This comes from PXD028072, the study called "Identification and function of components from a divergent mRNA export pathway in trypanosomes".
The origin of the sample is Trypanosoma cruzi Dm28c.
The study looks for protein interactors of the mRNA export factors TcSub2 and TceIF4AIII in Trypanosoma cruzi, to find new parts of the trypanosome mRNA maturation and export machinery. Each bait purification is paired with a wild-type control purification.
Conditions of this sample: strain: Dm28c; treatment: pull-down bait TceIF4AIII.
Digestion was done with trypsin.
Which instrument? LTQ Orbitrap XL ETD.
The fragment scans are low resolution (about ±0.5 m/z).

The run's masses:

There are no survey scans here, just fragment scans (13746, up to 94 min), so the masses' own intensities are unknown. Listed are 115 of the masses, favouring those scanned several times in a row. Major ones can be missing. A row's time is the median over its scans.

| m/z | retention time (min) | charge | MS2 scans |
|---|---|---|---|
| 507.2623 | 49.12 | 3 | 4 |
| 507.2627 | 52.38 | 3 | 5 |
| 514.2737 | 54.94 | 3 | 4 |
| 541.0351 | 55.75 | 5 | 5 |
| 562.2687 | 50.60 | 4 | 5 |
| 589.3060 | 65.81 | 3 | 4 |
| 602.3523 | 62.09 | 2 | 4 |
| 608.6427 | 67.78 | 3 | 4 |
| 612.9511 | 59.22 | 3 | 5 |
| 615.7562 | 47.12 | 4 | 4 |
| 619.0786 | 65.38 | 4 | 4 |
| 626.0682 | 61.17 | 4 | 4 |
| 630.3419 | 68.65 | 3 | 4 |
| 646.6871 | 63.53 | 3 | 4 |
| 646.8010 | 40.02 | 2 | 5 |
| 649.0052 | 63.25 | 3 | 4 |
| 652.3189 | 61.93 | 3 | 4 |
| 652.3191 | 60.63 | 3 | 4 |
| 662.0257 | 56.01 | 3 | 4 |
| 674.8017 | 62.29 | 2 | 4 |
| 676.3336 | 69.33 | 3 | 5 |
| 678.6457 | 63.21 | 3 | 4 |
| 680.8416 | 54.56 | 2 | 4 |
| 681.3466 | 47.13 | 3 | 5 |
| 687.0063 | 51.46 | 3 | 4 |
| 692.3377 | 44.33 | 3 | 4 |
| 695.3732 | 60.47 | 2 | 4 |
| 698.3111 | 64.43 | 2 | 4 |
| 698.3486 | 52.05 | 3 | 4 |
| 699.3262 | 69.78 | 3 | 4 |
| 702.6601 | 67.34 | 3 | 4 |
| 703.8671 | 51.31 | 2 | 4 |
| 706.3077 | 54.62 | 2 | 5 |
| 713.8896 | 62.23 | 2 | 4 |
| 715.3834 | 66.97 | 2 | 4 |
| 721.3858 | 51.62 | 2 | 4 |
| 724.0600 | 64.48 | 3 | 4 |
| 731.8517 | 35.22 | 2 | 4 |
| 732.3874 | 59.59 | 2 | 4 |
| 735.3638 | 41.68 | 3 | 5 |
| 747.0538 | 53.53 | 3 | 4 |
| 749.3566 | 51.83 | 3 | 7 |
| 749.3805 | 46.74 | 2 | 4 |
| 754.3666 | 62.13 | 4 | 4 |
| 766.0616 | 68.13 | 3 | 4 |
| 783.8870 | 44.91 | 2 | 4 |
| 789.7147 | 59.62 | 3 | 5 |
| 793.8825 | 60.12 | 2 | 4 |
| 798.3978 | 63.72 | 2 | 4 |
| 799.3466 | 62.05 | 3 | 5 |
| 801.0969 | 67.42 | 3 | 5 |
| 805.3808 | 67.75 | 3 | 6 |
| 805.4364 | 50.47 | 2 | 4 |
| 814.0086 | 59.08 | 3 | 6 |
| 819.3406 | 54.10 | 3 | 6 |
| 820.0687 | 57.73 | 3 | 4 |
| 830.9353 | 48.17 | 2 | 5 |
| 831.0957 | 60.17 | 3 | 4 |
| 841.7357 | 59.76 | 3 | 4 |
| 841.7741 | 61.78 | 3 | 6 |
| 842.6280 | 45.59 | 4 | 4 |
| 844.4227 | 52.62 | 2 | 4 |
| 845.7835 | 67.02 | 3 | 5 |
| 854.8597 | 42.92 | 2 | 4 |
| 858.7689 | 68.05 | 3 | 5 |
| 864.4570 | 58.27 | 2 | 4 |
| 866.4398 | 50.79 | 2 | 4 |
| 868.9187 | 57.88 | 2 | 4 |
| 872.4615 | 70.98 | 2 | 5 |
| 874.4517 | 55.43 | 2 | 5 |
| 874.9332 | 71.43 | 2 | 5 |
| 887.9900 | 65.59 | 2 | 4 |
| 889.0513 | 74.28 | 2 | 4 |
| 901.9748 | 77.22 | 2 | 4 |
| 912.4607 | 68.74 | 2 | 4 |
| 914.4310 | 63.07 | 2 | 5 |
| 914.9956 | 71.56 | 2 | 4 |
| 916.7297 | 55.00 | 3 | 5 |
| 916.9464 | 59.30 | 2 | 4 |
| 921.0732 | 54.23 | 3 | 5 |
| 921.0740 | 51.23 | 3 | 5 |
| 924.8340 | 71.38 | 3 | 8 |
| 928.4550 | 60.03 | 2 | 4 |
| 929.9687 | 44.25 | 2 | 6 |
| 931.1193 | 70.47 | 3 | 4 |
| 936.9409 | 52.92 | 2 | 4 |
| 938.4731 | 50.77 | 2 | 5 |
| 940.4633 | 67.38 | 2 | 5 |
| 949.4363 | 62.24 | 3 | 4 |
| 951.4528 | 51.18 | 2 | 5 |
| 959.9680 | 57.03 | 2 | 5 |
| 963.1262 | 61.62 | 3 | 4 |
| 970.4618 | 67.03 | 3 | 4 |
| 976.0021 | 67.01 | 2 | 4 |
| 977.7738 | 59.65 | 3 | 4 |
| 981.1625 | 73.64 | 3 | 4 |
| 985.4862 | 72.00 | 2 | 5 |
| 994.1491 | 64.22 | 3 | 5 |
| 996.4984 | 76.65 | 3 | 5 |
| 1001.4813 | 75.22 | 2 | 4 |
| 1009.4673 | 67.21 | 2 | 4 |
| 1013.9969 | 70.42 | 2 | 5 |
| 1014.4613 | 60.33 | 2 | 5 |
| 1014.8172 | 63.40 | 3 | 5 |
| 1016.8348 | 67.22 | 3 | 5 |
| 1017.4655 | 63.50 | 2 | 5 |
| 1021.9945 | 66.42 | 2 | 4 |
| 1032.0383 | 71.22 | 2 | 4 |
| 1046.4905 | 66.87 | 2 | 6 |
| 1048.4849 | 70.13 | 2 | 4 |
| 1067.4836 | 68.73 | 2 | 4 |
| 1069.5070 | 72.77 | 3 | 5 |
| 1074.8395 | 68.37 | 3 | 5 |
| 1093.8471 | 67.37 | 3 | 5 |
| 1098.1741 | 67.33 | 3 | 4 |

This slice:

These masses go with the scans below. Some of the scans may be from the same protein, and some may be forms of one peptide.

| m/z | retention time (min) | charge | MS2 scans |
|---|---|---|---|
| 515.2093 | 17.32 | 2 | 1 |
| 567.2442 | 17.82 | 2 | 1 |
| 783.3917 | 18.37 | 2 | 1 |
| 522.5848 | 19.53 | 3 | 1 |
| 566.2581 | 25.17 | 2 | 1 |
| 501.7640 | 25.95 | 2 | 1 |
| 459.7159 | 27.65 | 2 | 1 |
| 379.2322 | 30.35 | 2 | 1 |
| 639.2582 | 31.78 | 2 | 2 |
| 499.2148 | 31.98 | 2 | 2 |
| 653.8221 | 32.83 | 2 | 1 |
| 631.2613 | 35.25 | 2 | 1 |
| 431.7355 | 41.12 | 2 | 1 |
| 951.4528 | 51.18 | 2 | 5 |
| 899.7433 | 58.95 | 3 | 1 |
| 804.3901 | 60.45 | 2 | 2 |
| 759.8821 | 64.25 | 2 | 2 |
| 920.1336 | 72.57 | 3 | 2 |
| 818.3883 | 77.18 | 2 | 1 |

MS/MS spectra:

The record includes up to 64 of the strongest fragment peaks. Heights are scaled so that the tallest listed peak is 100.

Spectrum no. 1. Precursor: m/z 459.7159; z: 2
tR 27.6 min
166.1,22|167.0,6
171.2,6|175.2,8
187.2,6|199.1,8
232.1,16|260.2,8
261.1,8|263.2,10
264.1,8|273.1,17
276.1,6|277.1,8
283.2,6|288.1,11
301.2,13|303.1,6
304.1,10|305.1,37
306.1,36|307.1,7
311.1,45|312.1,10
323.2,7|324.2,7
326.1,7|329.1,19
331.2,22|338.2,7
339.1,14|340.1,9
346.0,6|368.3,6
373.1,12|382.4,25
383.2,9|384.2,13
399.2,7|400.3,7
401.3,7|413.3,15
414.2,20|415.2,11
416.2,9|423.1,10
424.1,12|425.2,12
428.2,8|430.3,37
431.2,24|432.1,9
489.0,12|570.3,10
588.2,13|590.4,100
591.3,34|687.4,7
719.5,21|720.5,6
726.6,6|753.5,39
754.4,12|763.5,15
Matched peaks: [(166.1, "b1"), (175.2, "y1"), (232.1, "y2"), (301.2, "a2"), (311.1, "b2-H2O"), (329.1, "b2"), (331.2, "y3"), (430.3, "y4"), (489.0, "b3"), (570.3, "b4-H2O"), (588.2, "b4"), (590.4, "y5"), (591.3, "y5 isotope"), (687.4, "b5"), (753.5, "y6"), (754.4, "y6 isotope")]
Best match: (fo)-HYC(cam)VVGR
Conf.: fairly high, 90%
Protein: Ribosomal L18ae/LX protein domain (ECC02_006405, A0A7J6Y2F1)

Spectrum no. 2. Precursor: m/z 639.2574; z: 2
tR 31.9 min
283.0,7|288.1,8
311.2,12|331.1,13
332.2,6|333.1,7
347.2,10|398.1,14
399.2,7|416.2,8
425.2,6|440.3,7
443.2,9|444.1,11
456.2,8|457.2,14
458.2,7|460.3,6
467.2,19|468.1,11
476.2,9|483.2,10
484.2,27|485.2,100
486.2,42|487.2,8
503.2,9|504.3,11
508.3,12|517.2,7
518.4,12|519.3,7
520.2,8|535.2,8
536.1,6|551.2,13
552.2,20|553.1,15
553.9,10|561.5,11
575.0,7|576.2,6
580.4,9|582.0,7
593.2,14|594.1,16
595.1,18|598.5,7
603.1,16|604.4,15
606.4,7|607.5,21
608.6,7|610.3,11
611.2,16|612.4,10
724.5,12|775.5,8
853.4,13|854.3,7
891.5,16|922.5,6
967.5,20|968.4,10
Matched peaks: [(283.0, "a2"), (311.2, "b2"), (425.2, "b3"), (508.3, "y4"), (606.4, "y5-NH3"), (724.5, "y6"), (853.4, "y7"), (854.3, "y7 isotope"), (967.5, "y8"), (968.4, "y8 isotope")]
Best match: M(ox)YNETDFEGR
Conf.: fairly high, 90%
Protein: RNA-binding protein (TCDM_03380, V5BNY3)

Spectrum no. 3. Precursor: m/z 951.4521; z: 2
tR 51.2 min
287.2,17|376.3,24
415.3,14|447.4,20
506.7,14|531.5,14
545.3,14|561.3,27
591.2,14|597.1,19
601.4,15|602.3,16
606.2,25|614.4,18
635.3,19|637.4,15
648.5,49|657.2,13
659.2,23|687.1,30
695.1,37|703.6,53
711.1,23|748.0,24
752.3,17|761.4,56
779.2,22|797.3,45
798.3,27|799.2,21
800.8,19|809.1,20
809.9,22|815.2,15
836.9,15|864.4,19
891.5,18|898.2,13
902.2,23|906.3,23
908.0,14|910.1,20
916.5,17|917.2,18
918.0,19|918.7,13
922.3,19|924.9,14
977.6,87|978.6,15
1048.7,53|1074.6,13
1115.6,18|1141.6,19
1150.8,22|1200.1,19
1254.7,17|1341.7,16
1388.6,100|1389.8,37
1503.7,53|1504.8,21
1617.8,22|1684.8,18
Matched peaks: [(376.3, "y3"), (447.4, "y4"), (561.3, "y5"), (648.5, "y6"), (695.1, "y13++"), (761.4, "y7"), (809.1, "y15++"), (902.2, "y16++"), (977.6, "y9"), (978.6, "y9 isotope"), (1048.7, "y10"), (1141.6, "b10"), (1254.7, "b11"), (1341.7, "b12"), (1388.6, "y13"), (1389.8, "y13 isotope"), (1503.7, "y14"), (1504.8, "y14 isotope")]
Best match: VWLDPNEASEISNANSR
Conf.: high, 99%
Protein: Putative 60S ribosomal protein L19 (C4B63_30g166, A0A2V2VAX3)

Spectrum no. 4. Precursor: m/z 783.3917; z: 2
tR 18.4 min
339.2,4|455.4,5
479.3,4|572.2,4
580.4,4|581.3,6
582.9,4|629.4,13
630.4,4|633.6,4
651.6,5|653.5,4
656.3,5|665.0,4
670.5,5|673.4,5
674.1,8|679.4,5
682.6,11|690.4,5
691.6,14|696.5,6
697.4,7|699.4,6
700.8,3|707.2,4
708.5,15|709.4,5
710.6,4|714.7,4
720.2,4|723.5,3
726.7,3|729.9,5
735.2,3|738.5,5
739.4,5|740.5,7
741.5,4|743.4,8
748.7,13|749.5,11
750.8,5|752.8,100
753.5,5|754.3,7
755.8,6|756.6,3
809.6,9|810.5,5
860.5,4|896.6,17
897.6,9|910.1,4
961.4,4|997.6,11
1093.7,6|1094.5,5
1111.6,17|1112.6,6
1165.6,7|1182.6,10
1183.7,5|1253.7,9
Matched peaks: [(455.4, "b5"), (479.3, "y5"), (580.4, "y6"), (651.6, "y7"), (653.5, "b7-NH3"), (670.5, "b7"), (682.6, "y15-H2O++"), (690.4, "y8-H2O"), (691.6, "y15++"), (708.5, "y8"), (709.4, "y8 isotope"), (739.4, "b8-H2O"), (740.5, "b8-NH3"), (809.6, "y9"), (810.5, "y9 isotope"), (896.6, "y10"), (897.6, "y10 isotope"), (997.6, "y11"), (1111.6, "y12"), (1112.6, "y12 isotope"), (1165.6, "y13-NH3"), (1182.6, "y13"), (1183.7, "y13 isotope"), (1253.7, "y14")]
Best match: LAQAANTSTGATSSGTK
Conf.: high, 99%
Protein: GST C-terminal domain-containing protein (TCDM_02520, V5B5W2)

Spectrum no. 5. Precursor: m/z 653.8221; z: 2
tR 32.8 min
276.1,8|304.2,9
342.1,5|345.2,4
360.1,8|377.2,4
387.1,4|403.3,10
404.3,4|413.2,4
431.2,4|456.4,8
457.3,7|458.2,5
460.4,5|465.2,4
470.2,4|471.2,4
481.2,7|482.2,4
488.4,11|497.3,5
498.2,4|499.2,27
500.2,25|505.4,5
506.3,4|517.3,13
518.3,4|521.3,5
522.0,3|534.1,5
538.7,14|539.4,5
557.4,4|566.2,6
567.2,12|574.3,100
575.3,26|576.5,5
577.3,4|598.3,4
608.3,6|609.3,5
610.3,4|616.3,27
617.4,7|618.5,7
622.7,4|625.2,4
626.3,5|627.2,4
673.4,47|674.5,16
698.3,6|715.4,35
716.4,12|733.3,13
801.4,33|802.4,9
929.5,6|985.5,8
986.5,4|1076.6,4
Matched peaks: [(304.2, "y2"), (403.3, "y3"), (404.3, "y3 isotope"), (456.4, "y8-H2O++"), (488.4, "b4-H2O"), (499.2, "y4-H2O"), (517.3, "y4"), (518.3, "y4 isotope"), (538.7, "y9++"), (557.4, "y5-NH3"), (574.3, "y5"), (575.3, "y5 isotope"), (616.3, "b5-H2O"), (673.4, "y6"), (674.5, "y6 isotope"), (715.4, "b6-H2O"), (716.4, "b6-H2O isotope"), (733.3, "b6"), (801.4, "y7"), (802.4, "y7 isotope"), (929.5, "y8"), (985.5, "b9-H2O"), (1076.6, "y9")]
Best match: ETFQQVGNVER
Conf.: high, 99%
Protein: RNA-binding protein (TCDM_03380, V5BNY3)

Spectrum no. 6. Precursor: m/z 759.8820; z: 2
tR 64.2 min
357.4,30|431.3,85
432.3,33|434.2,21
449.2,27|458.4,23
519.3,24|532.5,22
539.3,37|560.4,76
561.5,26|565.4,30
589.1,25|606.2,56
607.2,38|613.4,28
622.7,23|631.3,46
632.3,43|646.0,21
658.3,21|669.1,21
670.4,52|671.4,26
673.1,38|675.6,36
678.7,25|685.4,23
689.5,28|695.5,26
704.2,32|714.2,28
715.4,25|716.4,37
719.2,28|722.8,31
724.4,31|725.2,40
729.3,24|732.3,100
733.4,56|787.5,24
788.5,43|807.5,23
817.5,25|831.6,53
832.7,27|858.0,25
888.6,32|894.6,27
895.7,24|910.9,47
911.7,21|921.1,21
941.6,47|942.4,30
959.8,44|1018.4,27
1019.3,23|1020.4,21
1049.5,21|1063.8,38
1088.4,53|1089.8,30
Matched peaks: [(357.4, "b4"), (431.3, "y4"), (432.3, "y4 isotope"), (532.5, "y10++"), (539.3, "b6-H2O"), (560.4, "y5"), (561.5, "y5 isotope"), (613.4, "y6-H2O"), (631.3, "y6"), (732.3, "y7"), (733.4, "y7 isotope"), (787.5, "b8"), (831.6, "y8"), (832.7, "y8 isotope"), (888.6, "b9"), (1063.8, "y10"), (1088.4, "b11")]
Best match: (fo)-GSALVTMVTAEGAQR
Conf.: low, 60%
Not ruled out: GS(fo)ALVTMVTAEGAQR (very low, 25%)
The doubt is over which residue is modified.
Protein: RNA-binding protein (TCDM_03380, V5BNY3)

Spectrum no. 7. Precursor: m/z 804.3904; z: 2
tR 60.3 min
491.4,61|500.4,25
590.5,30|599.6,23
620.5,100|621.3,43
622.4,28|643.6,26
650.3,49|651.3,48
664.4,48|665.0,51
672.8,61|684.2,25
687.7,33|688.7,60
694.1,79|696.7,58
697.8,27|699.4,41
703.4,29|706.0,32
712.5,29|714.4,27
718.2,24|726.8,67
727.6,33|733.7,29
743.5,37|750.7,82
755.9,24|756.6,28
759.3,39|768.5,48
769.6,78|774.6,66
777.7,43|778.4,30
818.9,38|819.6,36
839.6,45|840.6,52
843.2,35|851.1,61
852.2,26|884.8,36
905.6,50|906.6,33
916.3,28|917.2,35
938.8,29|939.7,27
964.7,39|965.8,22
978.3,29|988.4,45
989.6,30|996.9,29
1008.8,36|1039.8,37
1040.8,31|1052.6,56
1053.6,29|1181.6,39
Matched peaks: [(491.4, "y4"), (620.5, "y5"), (621.3, "y5 isotope"), (703.4, "b6"), (712.5, "y12++"), (905.6, "y8"), (906.6, "y8 isotope"), (1052.6, "y9"), (1053.6, "y9 isotope"), (1181.6, "y10")]
Best match: LAIEEFDGIEMANR
Conf.: fairly high, 90%
Protein: RNA-binding protein (TCDM_03380, V5BNY3)

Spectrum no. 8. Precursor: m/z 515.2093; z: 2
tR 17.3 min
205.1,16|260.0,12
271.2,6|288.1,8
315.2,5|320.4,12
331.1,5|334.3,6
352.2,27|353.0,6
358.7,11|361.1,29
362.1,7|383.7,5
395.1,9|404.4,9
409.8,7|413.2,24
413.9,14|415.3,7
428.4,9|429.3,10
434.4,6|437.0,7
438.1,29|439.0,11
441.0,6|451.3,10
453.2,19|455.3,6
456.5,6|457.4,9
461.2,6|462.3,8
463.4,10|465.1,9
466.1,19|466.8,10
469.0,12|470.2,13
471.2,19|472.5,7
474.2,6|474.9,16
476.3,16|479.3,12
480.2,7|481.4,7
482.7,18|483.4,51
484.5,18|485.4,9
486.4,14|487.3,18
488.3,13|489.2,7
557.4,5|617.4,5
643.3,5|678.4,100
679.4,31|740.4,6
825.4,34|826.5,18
Matched peaks: [(205.1, "b2"), (352.2, "b3"), (353.0, "b3 isotope"), (413.2, "y6++"), (453.2, "y3"), (678.4, "y5"), (679.4, "y5 isotope"), (740.4, "b6"), (825.4, "y6"), (826.5, "y6 isotope")]
Best match: GM(ox)M(ox)PQYDR
Conf.: high, 99%
Protein: RNA-binding protein (TCDM_03380, V5BNY3)

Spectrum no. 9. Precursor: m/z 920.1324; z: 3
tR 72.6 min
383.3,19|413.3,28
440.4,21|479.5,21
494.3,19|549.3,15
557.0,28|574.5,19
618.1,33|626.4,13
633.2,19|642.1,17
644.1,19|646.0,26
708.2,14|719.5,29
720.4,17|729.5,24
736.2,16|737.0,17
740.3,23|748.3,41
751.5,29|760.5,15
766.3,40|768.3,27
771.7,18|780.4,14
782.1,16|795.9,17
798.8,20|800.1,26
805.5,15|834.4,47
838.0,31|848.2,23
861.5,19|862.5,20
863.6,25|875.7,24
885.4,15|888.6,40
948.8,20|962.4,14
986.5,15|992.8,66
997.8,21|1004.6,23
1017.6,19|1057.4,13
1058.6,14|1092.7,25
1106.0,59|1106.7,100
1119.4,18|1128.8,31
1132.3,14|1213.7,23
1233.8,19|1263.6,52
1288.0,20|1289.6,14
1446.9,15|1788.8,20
Matched peaks: no ion series assigned
Best match: unidentified

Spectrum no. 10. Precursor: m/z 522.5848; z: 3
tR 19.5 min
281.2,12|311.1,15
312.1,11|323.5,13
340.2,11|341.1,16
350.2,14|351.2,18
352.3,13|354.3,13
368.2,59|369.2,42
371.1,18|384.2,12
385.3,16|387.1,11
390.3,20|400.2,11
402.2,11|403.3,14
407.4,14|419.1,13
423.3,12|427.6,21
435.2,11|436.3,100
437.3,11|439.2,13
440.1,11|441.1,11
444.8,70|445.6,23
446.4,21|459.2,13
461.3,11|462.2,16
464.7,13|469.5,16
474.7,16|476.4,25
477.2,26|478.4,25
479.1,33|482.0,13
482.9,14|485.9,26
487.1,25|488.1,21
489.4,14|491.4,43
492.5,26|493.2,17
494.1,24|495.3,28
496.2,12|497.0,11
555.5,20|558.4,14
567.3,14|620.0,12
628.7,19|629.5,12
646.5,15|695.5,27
Matched peaks: [(311.1, "b3"), (390.3, "y3"), (436.3, "y7++"), (439.2, "b4"), (567.3, "b5"), (646.5, "y5")]
Best match: (pyro)-QAQQQQPQQQSQR
Conf.: fairly high, 90%
Protein: RNA-binding protein (TCDM_03380, V5BNY3)

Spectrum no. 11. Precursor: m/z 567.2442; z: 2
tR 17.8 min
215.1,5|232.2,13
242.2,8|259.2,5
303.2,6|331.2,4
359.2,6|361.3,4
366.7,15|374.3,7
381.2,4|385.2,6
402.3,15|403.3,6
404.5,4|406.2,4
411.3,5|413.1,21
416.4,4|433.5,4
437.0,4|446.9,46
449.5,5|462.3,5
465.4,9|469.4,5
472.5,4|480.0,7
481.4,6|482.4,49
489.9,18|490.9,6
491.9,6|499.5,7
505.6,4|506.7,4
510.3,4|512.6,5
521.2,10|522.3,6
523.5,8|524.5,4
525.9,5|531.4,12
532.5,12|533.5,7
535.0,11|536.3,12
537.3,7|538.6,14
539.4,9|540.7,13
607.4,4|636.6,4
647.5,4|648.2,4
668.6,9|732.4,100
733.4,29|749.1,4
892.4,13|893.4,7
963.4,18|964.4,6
Matched peaks: [(232.2, "y2"), (242.2, "b3"), (361.3, "y3"), (366.7, "y6++"), (374.3, "a4"), (402.3, "b4"), (403.3, "b4 isotope"), (446.9, "y7++"), (482.4, "y8++"), (521.2, "y4"), (732.4, "y6"), (733.4, "y6 isotope"), (892.4, "y7"), (893.4, "y7 isotope"), (963.4, "y8"), (964.4, "y8 isotope")]
Best match: AVAC(cam)PNC(cam)EGR
Conf.: high, 99%
Protein: Heat shock protein DNAJ (TCDM_06863, V5AVT4)

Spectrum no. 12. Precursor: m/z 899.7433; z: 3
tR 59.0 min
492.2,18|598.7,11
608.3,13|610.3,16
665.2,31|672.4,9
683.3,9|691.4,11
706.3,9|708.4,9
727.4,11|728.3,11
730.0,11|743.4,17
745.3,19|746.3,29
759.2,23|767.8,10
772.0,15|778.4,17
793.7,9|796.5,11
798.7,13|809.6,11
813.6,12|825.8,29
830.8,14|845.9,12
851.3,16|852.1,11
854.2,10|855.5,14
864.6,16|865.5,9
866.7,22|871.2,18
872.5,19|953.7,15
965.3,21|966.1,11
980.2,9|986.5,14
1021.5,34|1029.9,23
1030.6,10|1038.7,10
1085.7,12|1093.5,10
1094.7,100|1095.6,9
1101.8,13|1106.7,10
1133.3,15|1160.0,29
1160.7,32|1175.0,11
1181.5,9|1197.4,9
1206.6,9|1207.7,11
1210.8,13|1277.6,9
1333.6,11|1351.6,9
Matched peaks: [(492.2, "b5-H2O"), (665.2, "y12++"), (683.3, "y6"), (708.4, "y13++"), (759.2, "y14++"), (855.5, "y8"), (986.5, "y9"), (1021.5, "y19-H2O++ or y19-NH3++"), (1029.9, "y19++"), (1094.7, "y20++"), (1160.0, "y21++"), (1181.5, "b11"), (1210.8, "y22++")]
Best match: GGYTMEEDLNATSLNDMGDSVPKPR
Conf.: high, 99%
Protein: RNA-binding protein (TCDM_03380, V5BNY3)

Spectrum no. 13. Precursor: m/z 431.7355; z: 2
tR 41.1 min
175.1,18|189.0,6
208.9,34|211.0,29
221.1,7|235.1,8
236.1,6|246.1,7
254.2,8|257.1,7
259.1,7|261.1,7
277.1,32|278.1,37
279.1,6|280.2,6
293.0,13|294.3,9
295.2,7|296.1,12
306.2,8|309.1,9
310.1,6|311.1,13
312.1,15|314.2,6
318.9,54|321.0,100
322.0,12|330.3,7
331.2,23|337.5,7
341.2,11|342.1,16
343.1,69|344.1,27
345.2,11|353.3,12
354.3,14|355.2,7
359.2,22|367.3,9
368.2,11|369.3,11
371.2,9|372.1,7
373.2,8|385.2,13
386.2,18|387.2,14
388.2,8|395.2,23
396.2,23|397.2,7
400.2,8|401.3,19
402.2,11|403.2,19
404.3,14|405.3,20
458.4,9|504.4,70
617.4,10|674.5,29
Matched peaks: [(175.1, "y1"), (189.0, "b2"), (246.1, "b3"), (306.2, "y2"), (341.2, "b4-H2O"), (359.2, "b4"), (405.3, "y3"), (458.4, "b5"), (504.4, "y4"), (617.4, "y5"), (674.5, "y6")]
Best match: GMGIVVMR
Conf.: high, 99%
Protein: RNA-binding protein (TCDM_03380, V5BNY3)

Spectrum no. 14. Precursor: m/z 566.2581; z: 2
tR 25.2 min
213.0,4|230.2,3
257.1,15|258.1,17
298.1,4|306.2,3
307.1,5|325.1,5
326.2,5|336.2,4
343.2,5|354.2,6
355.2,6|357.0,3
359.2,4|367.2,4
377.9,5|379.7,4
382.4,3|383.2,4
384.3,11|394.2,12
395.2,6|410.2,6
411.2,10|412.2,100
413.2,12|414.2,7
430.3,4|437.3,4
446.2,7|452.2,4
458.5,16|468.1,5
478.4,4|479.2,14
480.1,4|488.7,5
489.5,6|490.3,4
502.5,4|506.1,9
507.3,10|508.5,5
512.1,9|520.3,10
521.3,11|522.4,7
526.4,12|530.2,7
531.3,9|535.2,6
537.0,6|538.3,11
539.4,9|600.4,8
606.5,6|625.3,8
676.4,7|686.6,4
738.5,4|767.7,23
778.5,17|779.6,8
Matched peaks: [(307.1, "y2"), (336.2, "b3-H2O"), (354.2, "b3"), (383.2, "a4"), (394.2, "y3"), (411.2, "b4"), (458.5, "y8++"), (507.3, "y4"), (526.4, "b5"), (625.3, "b6"), (738.5, "b7"), (778.5, "y7"), (779.6, "y7 isotope")]
Best match: (fo)-STHGDVLSC(cam)K
Conf.: low, 40%
Not ruled out: S(fo)THGDVLSC(cam)K (very low, 30%); ST(fo)HGDVLSC(cam)K (very low, 20%)
The doubt is over which residue is modified.
Protein: Ribosomal L18ae/LX protein domain (ECC02_006405, A0A7J6Y2F1)

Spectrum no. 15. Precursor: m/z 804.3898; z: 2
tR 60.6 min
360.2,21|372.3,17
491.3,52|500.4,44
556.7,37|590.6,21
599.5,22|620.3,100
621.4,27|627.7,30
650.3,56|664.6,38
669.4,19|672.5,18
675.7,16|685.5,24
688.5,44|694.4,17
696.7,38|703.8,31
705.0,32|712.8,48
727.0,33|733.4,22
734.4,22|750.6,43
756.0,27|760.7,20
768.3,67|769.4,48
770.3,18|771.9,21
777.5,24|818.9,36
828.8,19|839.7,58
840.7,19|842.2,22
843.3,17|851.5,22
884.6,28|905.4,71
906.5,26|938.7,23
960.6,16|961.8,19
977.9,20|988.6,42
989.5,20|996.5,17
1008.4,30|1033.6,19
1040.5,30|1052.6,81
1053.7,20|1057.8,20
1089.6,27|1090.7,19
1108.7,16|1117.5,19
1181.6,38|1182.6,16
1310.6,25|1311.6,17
Same precursor as scan 7 and at about the same time. Shared peaks include that scan's y4, y5, y8, y9 and y10.
Matched peaks: [(360.2, "y3"), (491.3, "y4"), (620.3, "y5"), (621.4, "y5 isotope"), (685.5, "b6-H2O"), (733.4, "y6"), (905.4, "y8"), (906.5, "y8 isotope"), (960.6, "a9"), (988.6, "b9"), (989.5, "b9 isotope"), (1052.6, "y9"), (1053.7, "y9 isotope"), (1089.6, "a10"), (1117.5, "b10"), (1181.6, "y10"), (1182.6, "y10 isotope"), (1310.6, "y11"), (1311.6, "y11 isotope")]
Best match: LAIEEFDGIEMANR
Conf.: high, 99%
Protein: RNA-binding protein (TCDM_03380, V5BNY3)

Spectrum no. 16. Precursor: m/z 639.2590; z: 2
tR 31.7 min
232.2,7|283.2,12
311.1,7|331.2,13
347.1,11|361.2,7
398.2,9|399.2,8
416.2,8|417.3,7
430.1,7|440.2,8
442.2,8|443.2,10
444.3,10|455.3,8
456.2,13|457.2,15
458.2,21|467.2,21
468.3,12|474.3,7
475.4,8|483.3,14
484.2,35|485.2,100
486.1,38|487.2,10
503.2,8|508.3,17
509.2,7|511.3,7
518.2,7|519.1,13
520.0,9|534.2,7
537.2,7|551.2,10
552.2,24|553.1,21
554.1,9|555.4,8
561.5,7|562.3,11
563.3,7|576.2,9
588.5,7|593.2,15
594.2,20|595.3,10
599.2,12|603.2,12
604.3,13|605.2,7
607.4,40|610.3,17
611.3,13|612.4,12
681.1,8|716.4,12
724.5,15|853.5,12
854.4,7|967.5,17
The same precursor as scan 2 and at about the same time. Recurring here: scan 2's b2, y4, y6, y7 and y8.
Matched peaks: [(232.2, "y2"), (283.2, "a2"), (311.1, "b2"), (361.2, "y3"), (484.2, "y8++"), (508.3, "y4"), (509.2, "y4 isotope"), (537.2, "b4-NH3"), (724.5, "y6"), (853.5, "y7"), (854.4, "y7 isotope"), (967.5, "y8")]
Best match: M(ox)YNETDFEGR
Conf.: fairly high, 90%
Protein: RNA-binding protein (TCDM_03380, V5BNY3)

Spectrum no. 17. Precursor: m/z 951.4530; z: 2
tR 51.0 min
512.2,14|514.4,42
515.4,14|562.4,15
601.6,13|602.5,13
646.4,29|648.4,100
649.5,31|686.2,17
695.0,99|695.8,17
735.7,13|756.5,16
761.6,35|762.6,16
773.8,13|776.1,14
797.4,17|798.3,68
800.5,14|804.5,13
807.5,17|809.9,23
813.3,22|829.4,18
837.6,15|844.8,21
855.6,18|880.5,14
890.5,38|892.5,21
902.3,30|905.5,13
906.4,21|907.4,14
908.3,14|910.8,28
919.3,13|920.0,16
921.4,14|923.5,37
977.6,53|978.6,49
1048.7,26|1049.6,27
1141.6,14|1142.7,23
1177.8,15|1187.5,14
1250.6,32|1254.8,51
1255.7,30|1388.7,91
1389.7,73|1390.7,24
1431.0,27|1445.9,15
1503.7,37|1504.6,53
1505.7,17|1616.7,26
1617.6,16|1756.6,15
Same precursor as scan 3 and at about the same time. Recurring here: that scan's y6, y7, y9, y10, y13, y13++, y14 and y16++.
Matched peaks: [(514.4, "b4"), (515.4, "b4 isotope"), (646.4, "y12++"), (648.4, "y6"), (649.5, "y6 isotope"), (695.0, "y13++"), (761.6, "y7"), (762.6, "y7 isotope"), (837.6, "b7-NH3"), (890.5, "y8"), (902.3, "y16++"), (977.6, "y9"), (1048.7, "y10"), (1141.6, "b10"), (1177.8, "y11"), (1254.8, "b11"), (1255.7, "b11 isotope"), (1388.7, "y13"), (1389.7, "y13 isotope"), (1503.7, "y14"), (1616.7, "y15"), (1617.6, "y15 isotope")]
Best match: VWLDPNEASEISNANSR
Conf.: high, 99%
Protein: Putative 60S ribosomal protein L19 (C4B63_30g166, A0A2V2VAX3)

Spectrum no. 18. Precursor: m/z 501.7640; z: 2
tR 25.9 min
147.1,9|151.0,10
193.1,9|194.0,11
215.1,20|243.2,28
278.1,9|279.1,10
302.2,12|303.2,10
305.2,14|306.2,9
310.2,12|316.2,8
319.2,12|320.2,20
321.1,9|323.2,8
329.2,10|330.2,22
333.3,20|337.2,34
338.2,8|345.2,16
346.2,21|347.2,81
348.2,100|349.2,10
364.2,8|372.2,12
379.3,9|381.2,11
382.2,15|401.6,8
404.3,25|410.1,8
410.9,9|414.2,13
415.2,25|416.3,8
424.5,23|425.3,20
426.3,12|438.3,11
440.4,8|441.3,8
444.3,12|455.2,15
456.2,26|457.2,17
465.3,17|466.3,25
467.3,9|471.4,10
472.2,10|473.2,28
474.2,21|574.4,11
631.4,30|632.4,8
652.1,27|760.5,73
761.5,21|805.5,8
Matched peaks: [(243.2, "b2"), (333.3, "y3"), (372.2, "b3"), (404.3, "y4"), (574.4, "y6"), (631.4, "y7"), (632.4, "y7 isotope"), (760.5, "y8"), (761.5, "y8 isotope")]
Best match: LEEGGIAGTR
Conf.: high, 99%
Protein: Peptidyl-prolyl cis-trans isomerase (C3747_233g9, A0A2V2VSJ8)

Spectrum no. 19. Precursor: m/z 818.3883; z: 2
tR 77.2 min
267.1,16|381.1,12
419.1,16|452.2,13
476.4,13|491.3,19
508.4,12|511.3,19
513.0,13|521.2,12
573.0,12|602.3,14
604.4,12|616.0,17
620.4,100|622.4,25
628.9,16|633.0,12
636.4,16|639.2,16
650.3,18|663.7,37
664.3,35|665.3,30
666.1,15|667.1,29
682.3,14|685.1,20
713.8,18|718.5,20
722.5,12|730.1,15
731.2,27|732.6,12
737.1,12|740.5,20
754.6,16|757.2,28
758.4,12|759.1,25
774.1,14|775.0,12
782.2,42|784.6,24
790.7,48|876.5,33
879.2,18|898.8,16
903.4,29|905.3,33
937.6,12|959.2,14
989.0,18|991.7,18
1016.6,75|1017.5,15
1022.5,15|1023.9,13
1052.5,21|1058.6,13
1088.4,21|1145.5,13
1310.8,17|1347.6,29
Against scan 7, this peptide measures about 28.00 Da heavier. Recurring here: that scan's y4, y5, y8 and y9.
Matched peaks: [(491.3, "y4"), (602.3, "y5-H2O"), (620.4, "y5"), (790.7, "y7"), (903.4, "b8"), (905.3, "y8"), (1016.6, "b9"), (1017.5, "b9 isotope"), (1052.5, "y9"), (1145.5, "b10"), (1310.8, "y11"), (1347.6, "b12")]
Best match: (fo)-LAIEEFDGIEMANR
Conf.: fairly high, 90%
Protein: RNA-binding protein (TCDM_03380, V5BNY3)

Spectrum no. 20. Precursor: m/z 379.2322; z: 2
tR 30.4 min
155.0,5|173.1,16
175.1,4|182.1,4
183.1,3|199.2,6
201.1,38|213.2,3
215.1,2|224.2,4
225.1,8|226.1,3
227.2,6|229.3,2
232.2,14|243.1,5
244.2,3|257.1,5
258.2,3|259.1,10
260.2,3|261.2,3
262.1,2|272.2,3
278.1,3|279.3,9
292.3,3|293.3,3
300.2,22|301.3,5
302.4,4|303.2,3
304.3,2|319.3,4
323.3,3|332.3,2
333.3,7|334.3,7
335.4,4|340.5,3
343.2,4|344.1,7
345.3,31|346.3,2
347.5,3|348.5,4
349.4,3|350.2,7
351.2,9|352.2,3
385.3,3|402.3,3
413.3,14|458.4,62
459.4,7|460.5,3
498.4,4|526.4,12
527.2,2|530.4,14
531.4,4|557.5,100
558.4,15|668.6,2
Matched peaks: [(173.1, "a2"), (175.1, "y1"), (201.1, "b2"), (232.2, "y2"), (272.2, "a3"), (279.3, "y5++"), (300.2, "b3"), (345.3, "y3"), (413.3, "b4"), (458.4, "y4"), (459.4, "y4 isotope"), (526.4, "b5"), (527.2, "b5 isotope"), (557.5, "y5"), (558.4, "y5 isotope")]
Best match: AEVILGR
Conf.: high, 99%
Protein: RNA-binding protein (TCDM_03380, V5BNY3)

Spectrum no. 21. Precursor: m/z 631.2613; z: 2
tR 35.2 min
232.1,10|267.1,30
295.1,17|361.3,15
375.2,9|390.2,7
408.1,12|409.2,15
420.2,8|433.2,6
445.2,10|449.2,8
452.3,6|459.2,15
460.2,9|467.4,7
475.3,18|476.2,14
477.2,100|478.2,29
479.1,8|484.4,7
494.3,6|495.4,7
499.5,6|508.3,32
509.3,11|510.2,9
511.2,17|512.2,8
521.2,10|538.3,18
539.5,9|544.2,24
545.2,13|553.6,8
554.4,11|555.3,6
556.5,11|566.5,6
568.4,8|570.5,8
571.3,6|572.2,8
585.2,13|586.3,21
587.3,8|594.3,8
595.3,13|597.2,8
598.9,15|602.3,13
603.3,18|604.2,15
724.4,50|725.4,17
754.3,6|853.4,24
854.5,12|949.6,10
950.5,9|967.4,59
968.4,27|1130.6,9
Compared with scan 2, the neutral mass is about 15.99 Da lighter. Recurring here: that scan's y4, y6, y7 and y8. Shifted by that mass: that scan's b2 to 295.1, b3 to 409.2.
Matched peaks: [(232.1, "y2"), (267.1, "a2"), (295.1, "b2"), (361.3, "y3"), (409.2, "b3"), (484.4, "y8++"), (508.3, "y4"), (509.3, "y4 isotope"), (521.2, "b4-NH3"), (538.3, "b4"), (724.4, "y6"), (725.4, "y6 isotope"), (754.3, "b6"), (853.4, "y7"), (854.5, "y7 isotope"), (967.4, "y8"), (968.4, "y8 isotope"), (1130.6, "y9")]
Best match: MYNETDFEGR
Conf.: high, 99%
Protein: RNA-binding protein (TCDM_03380, V5BNY3)

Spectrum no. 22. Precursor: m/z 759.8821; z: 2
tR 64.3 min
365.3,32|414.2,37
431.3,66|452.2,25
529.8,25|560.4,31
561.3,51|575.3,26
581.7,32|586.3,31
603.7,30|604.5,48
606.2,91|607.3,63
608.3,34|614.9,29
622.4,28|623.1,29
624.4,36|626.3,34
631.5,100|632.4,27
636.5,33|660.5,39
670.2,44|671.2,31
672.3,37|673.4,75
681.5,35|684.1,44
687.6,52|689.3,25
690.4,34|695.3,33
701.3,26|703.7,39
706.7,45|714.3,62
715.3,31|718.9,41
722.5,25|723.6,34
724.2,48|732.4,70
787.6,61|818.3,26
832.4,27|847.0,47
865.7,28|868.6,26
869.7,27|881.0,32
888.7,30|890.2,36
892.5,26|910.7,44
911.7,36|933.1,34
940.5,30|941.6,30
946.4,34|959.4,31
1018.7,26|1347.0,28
Matched peaks: [(431.3, "y4"), (560.4, "y5"), (631.5, "y6"), (632.4, "y6 isotope"), (732.4, "y7"), (787.6, "b8"), (888.7, "b9"), (1347.0, "y13")]
Best match: (fo)-GSALVTMVTAEGAQR
Conf.: very low, 20%
Not ruled out: GS(fo)ALVTMVTAEGAQR (very low, 10%); GSALVT(fo)MVTAEGAQR (very low, 5%)
The doubt is over which residue is modified.
Protein: RNA-binding protein (TCDM_03380, V5BNY3), if the peptide is right

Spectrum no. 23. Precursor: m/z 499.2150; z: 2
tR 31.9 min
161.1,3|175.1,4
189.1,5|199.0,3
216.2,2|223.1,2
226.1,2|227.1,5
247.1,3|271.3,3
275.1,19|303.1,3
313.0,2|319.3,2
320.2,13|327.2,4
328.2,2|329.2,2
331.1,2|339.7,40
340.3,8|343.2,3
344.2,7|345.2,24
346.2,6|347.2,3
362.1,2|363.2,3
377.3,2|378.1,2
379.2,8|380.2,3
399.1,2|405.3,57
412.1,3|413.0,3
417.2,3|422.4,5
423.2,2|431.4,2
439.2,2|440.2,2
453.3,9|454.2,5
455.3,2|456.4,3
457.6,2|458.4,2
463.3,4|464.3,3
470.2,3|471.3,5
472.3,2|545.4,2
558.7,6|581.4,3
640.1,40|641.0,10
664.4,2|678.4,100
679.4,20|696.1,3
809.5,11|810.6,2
Relative to scan 8, this peptide measures about 31.99 Da lighter. The peaks in common include that scan's y3 and y5. Moved by the same mass: that scan's b3 to 320.2.
Matched peaks: [(161.1, "a2"), (175.1, "y1"), (189.1, "b2"), (320.2, "b3"), (339.7, "y5++"), (399.1, "b4-H2O"), (405.3, "y6++"), (417.2, "b4"), (453.3, "y3"), (545.4, "b5"), (581.4, "y4"), (678.4, "y5"), (679.4, "y5 isotope"), (809.5, "y6"), (810.6, "y6 isotope")]
Best match: GMMPQYDR
Conf.: high, 99%
Protein: RNA-binding protein (TCDM_03380, V5BNY3)

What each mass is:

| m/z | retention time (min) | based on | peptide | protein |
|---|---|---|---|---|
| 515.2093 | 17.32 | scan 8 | GM(ox)M(ox)PQYDR | RNA-binding protein (V5BNY3) |
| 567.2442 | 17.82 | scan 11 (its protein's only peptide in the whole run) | AVAC(cam)PNC(cam)EGR | Heat shock protein DNAJ (V5AVT4) (rests on one peptide) |
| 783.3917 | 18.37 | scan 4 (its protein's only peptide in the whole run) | LAQAANTSTGATSSGTK | GST C-terminal domain-containing protein (V5B5W2) (rests on one peptide) |
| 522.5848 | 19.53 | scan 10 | (pyro)-QAQQQQPQQQSQR | RNA-binding protein (V5BNY3) |
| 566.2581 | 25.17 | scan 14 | (fo)-STHGDVLSC(cam)K (site uncertain) | Ribosomal L18ae/LX protein domain (A0A7J6Y2F1) |
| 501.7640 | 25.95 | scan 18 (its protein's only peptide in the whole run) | LEEGGIAGTR | Peptidyl-prolyl cis-trans isomerase (A0A2V2VSJ8) (rests on one peptide) |
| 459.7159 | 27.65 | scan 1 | (fo)-HYC(cam)VVGR | Ribosomal L18ae/LX protein domain (A0A7J6Y2F1) |
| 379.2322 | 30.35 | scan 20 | AEVILGR | RNA-binding protein (V5BNY3) |
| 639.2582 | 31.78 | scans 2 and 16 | M(ox)YNETDFEGR | RNA-binding protein (V5BNY3) |
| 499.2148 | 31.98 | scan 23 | GMMPQYDR | RNA-binding protein (V5BNY3) |
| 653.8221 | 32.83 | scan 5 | ETFQQVGNVER | RNA-binding protein (V5BNY3) |
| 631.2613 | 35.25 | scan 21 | MYNETDFEGR | RNA-binding protein (V5BNY3) |
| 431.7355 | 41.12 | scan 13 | GMGIVVMR | RNA-binding protein (V5BNY3) |
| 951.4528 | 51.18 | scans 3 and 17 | VWLDPNEASEISNANSR | Putative 60S ribosomal protein L19 (A0A2V2VAX3) |
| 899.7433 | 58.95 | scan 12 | GGYTMEEDLNATSLNDMGDSVPKPR | RNA-binding protein (V5BNY3) |
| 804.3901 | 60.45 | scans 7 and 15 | LAIEEFDGIEMANR | RNA-binding protein (V5BNY3) |
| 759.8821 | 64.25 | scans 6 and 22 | (fo)-GSALVTMVTAEGAQR (site uncertain) | RNA-binding protein (V5BNY3) |
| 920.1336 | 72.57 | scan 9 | not assigned | - |
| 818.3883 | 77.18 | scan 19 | (fo)-LAIEEFDGIEMANR | RNA-binding protein (V5BNY3) |

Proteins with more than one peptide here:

- Scans 1 and 14: 2 peptides of Ribosomal L18ae/LX protein domain (ECC02_006405, A0A7J6Y2F1). These scans cover residues 72-78 and 119-128 of its 243 residues.
- Scans 2, 5, 6, 7, 8, 10, 12, 13, 15, 16, 19, 20, 21 and 23: 9 peptides of RNA-binding protein (TCDM_03380, V5BNY3). These scans cover residues 67-81, 85-94, 113-133, 163-187, 214-231, 237-244 and 251-264 of its 276 residues. Scan 22 may belong here too.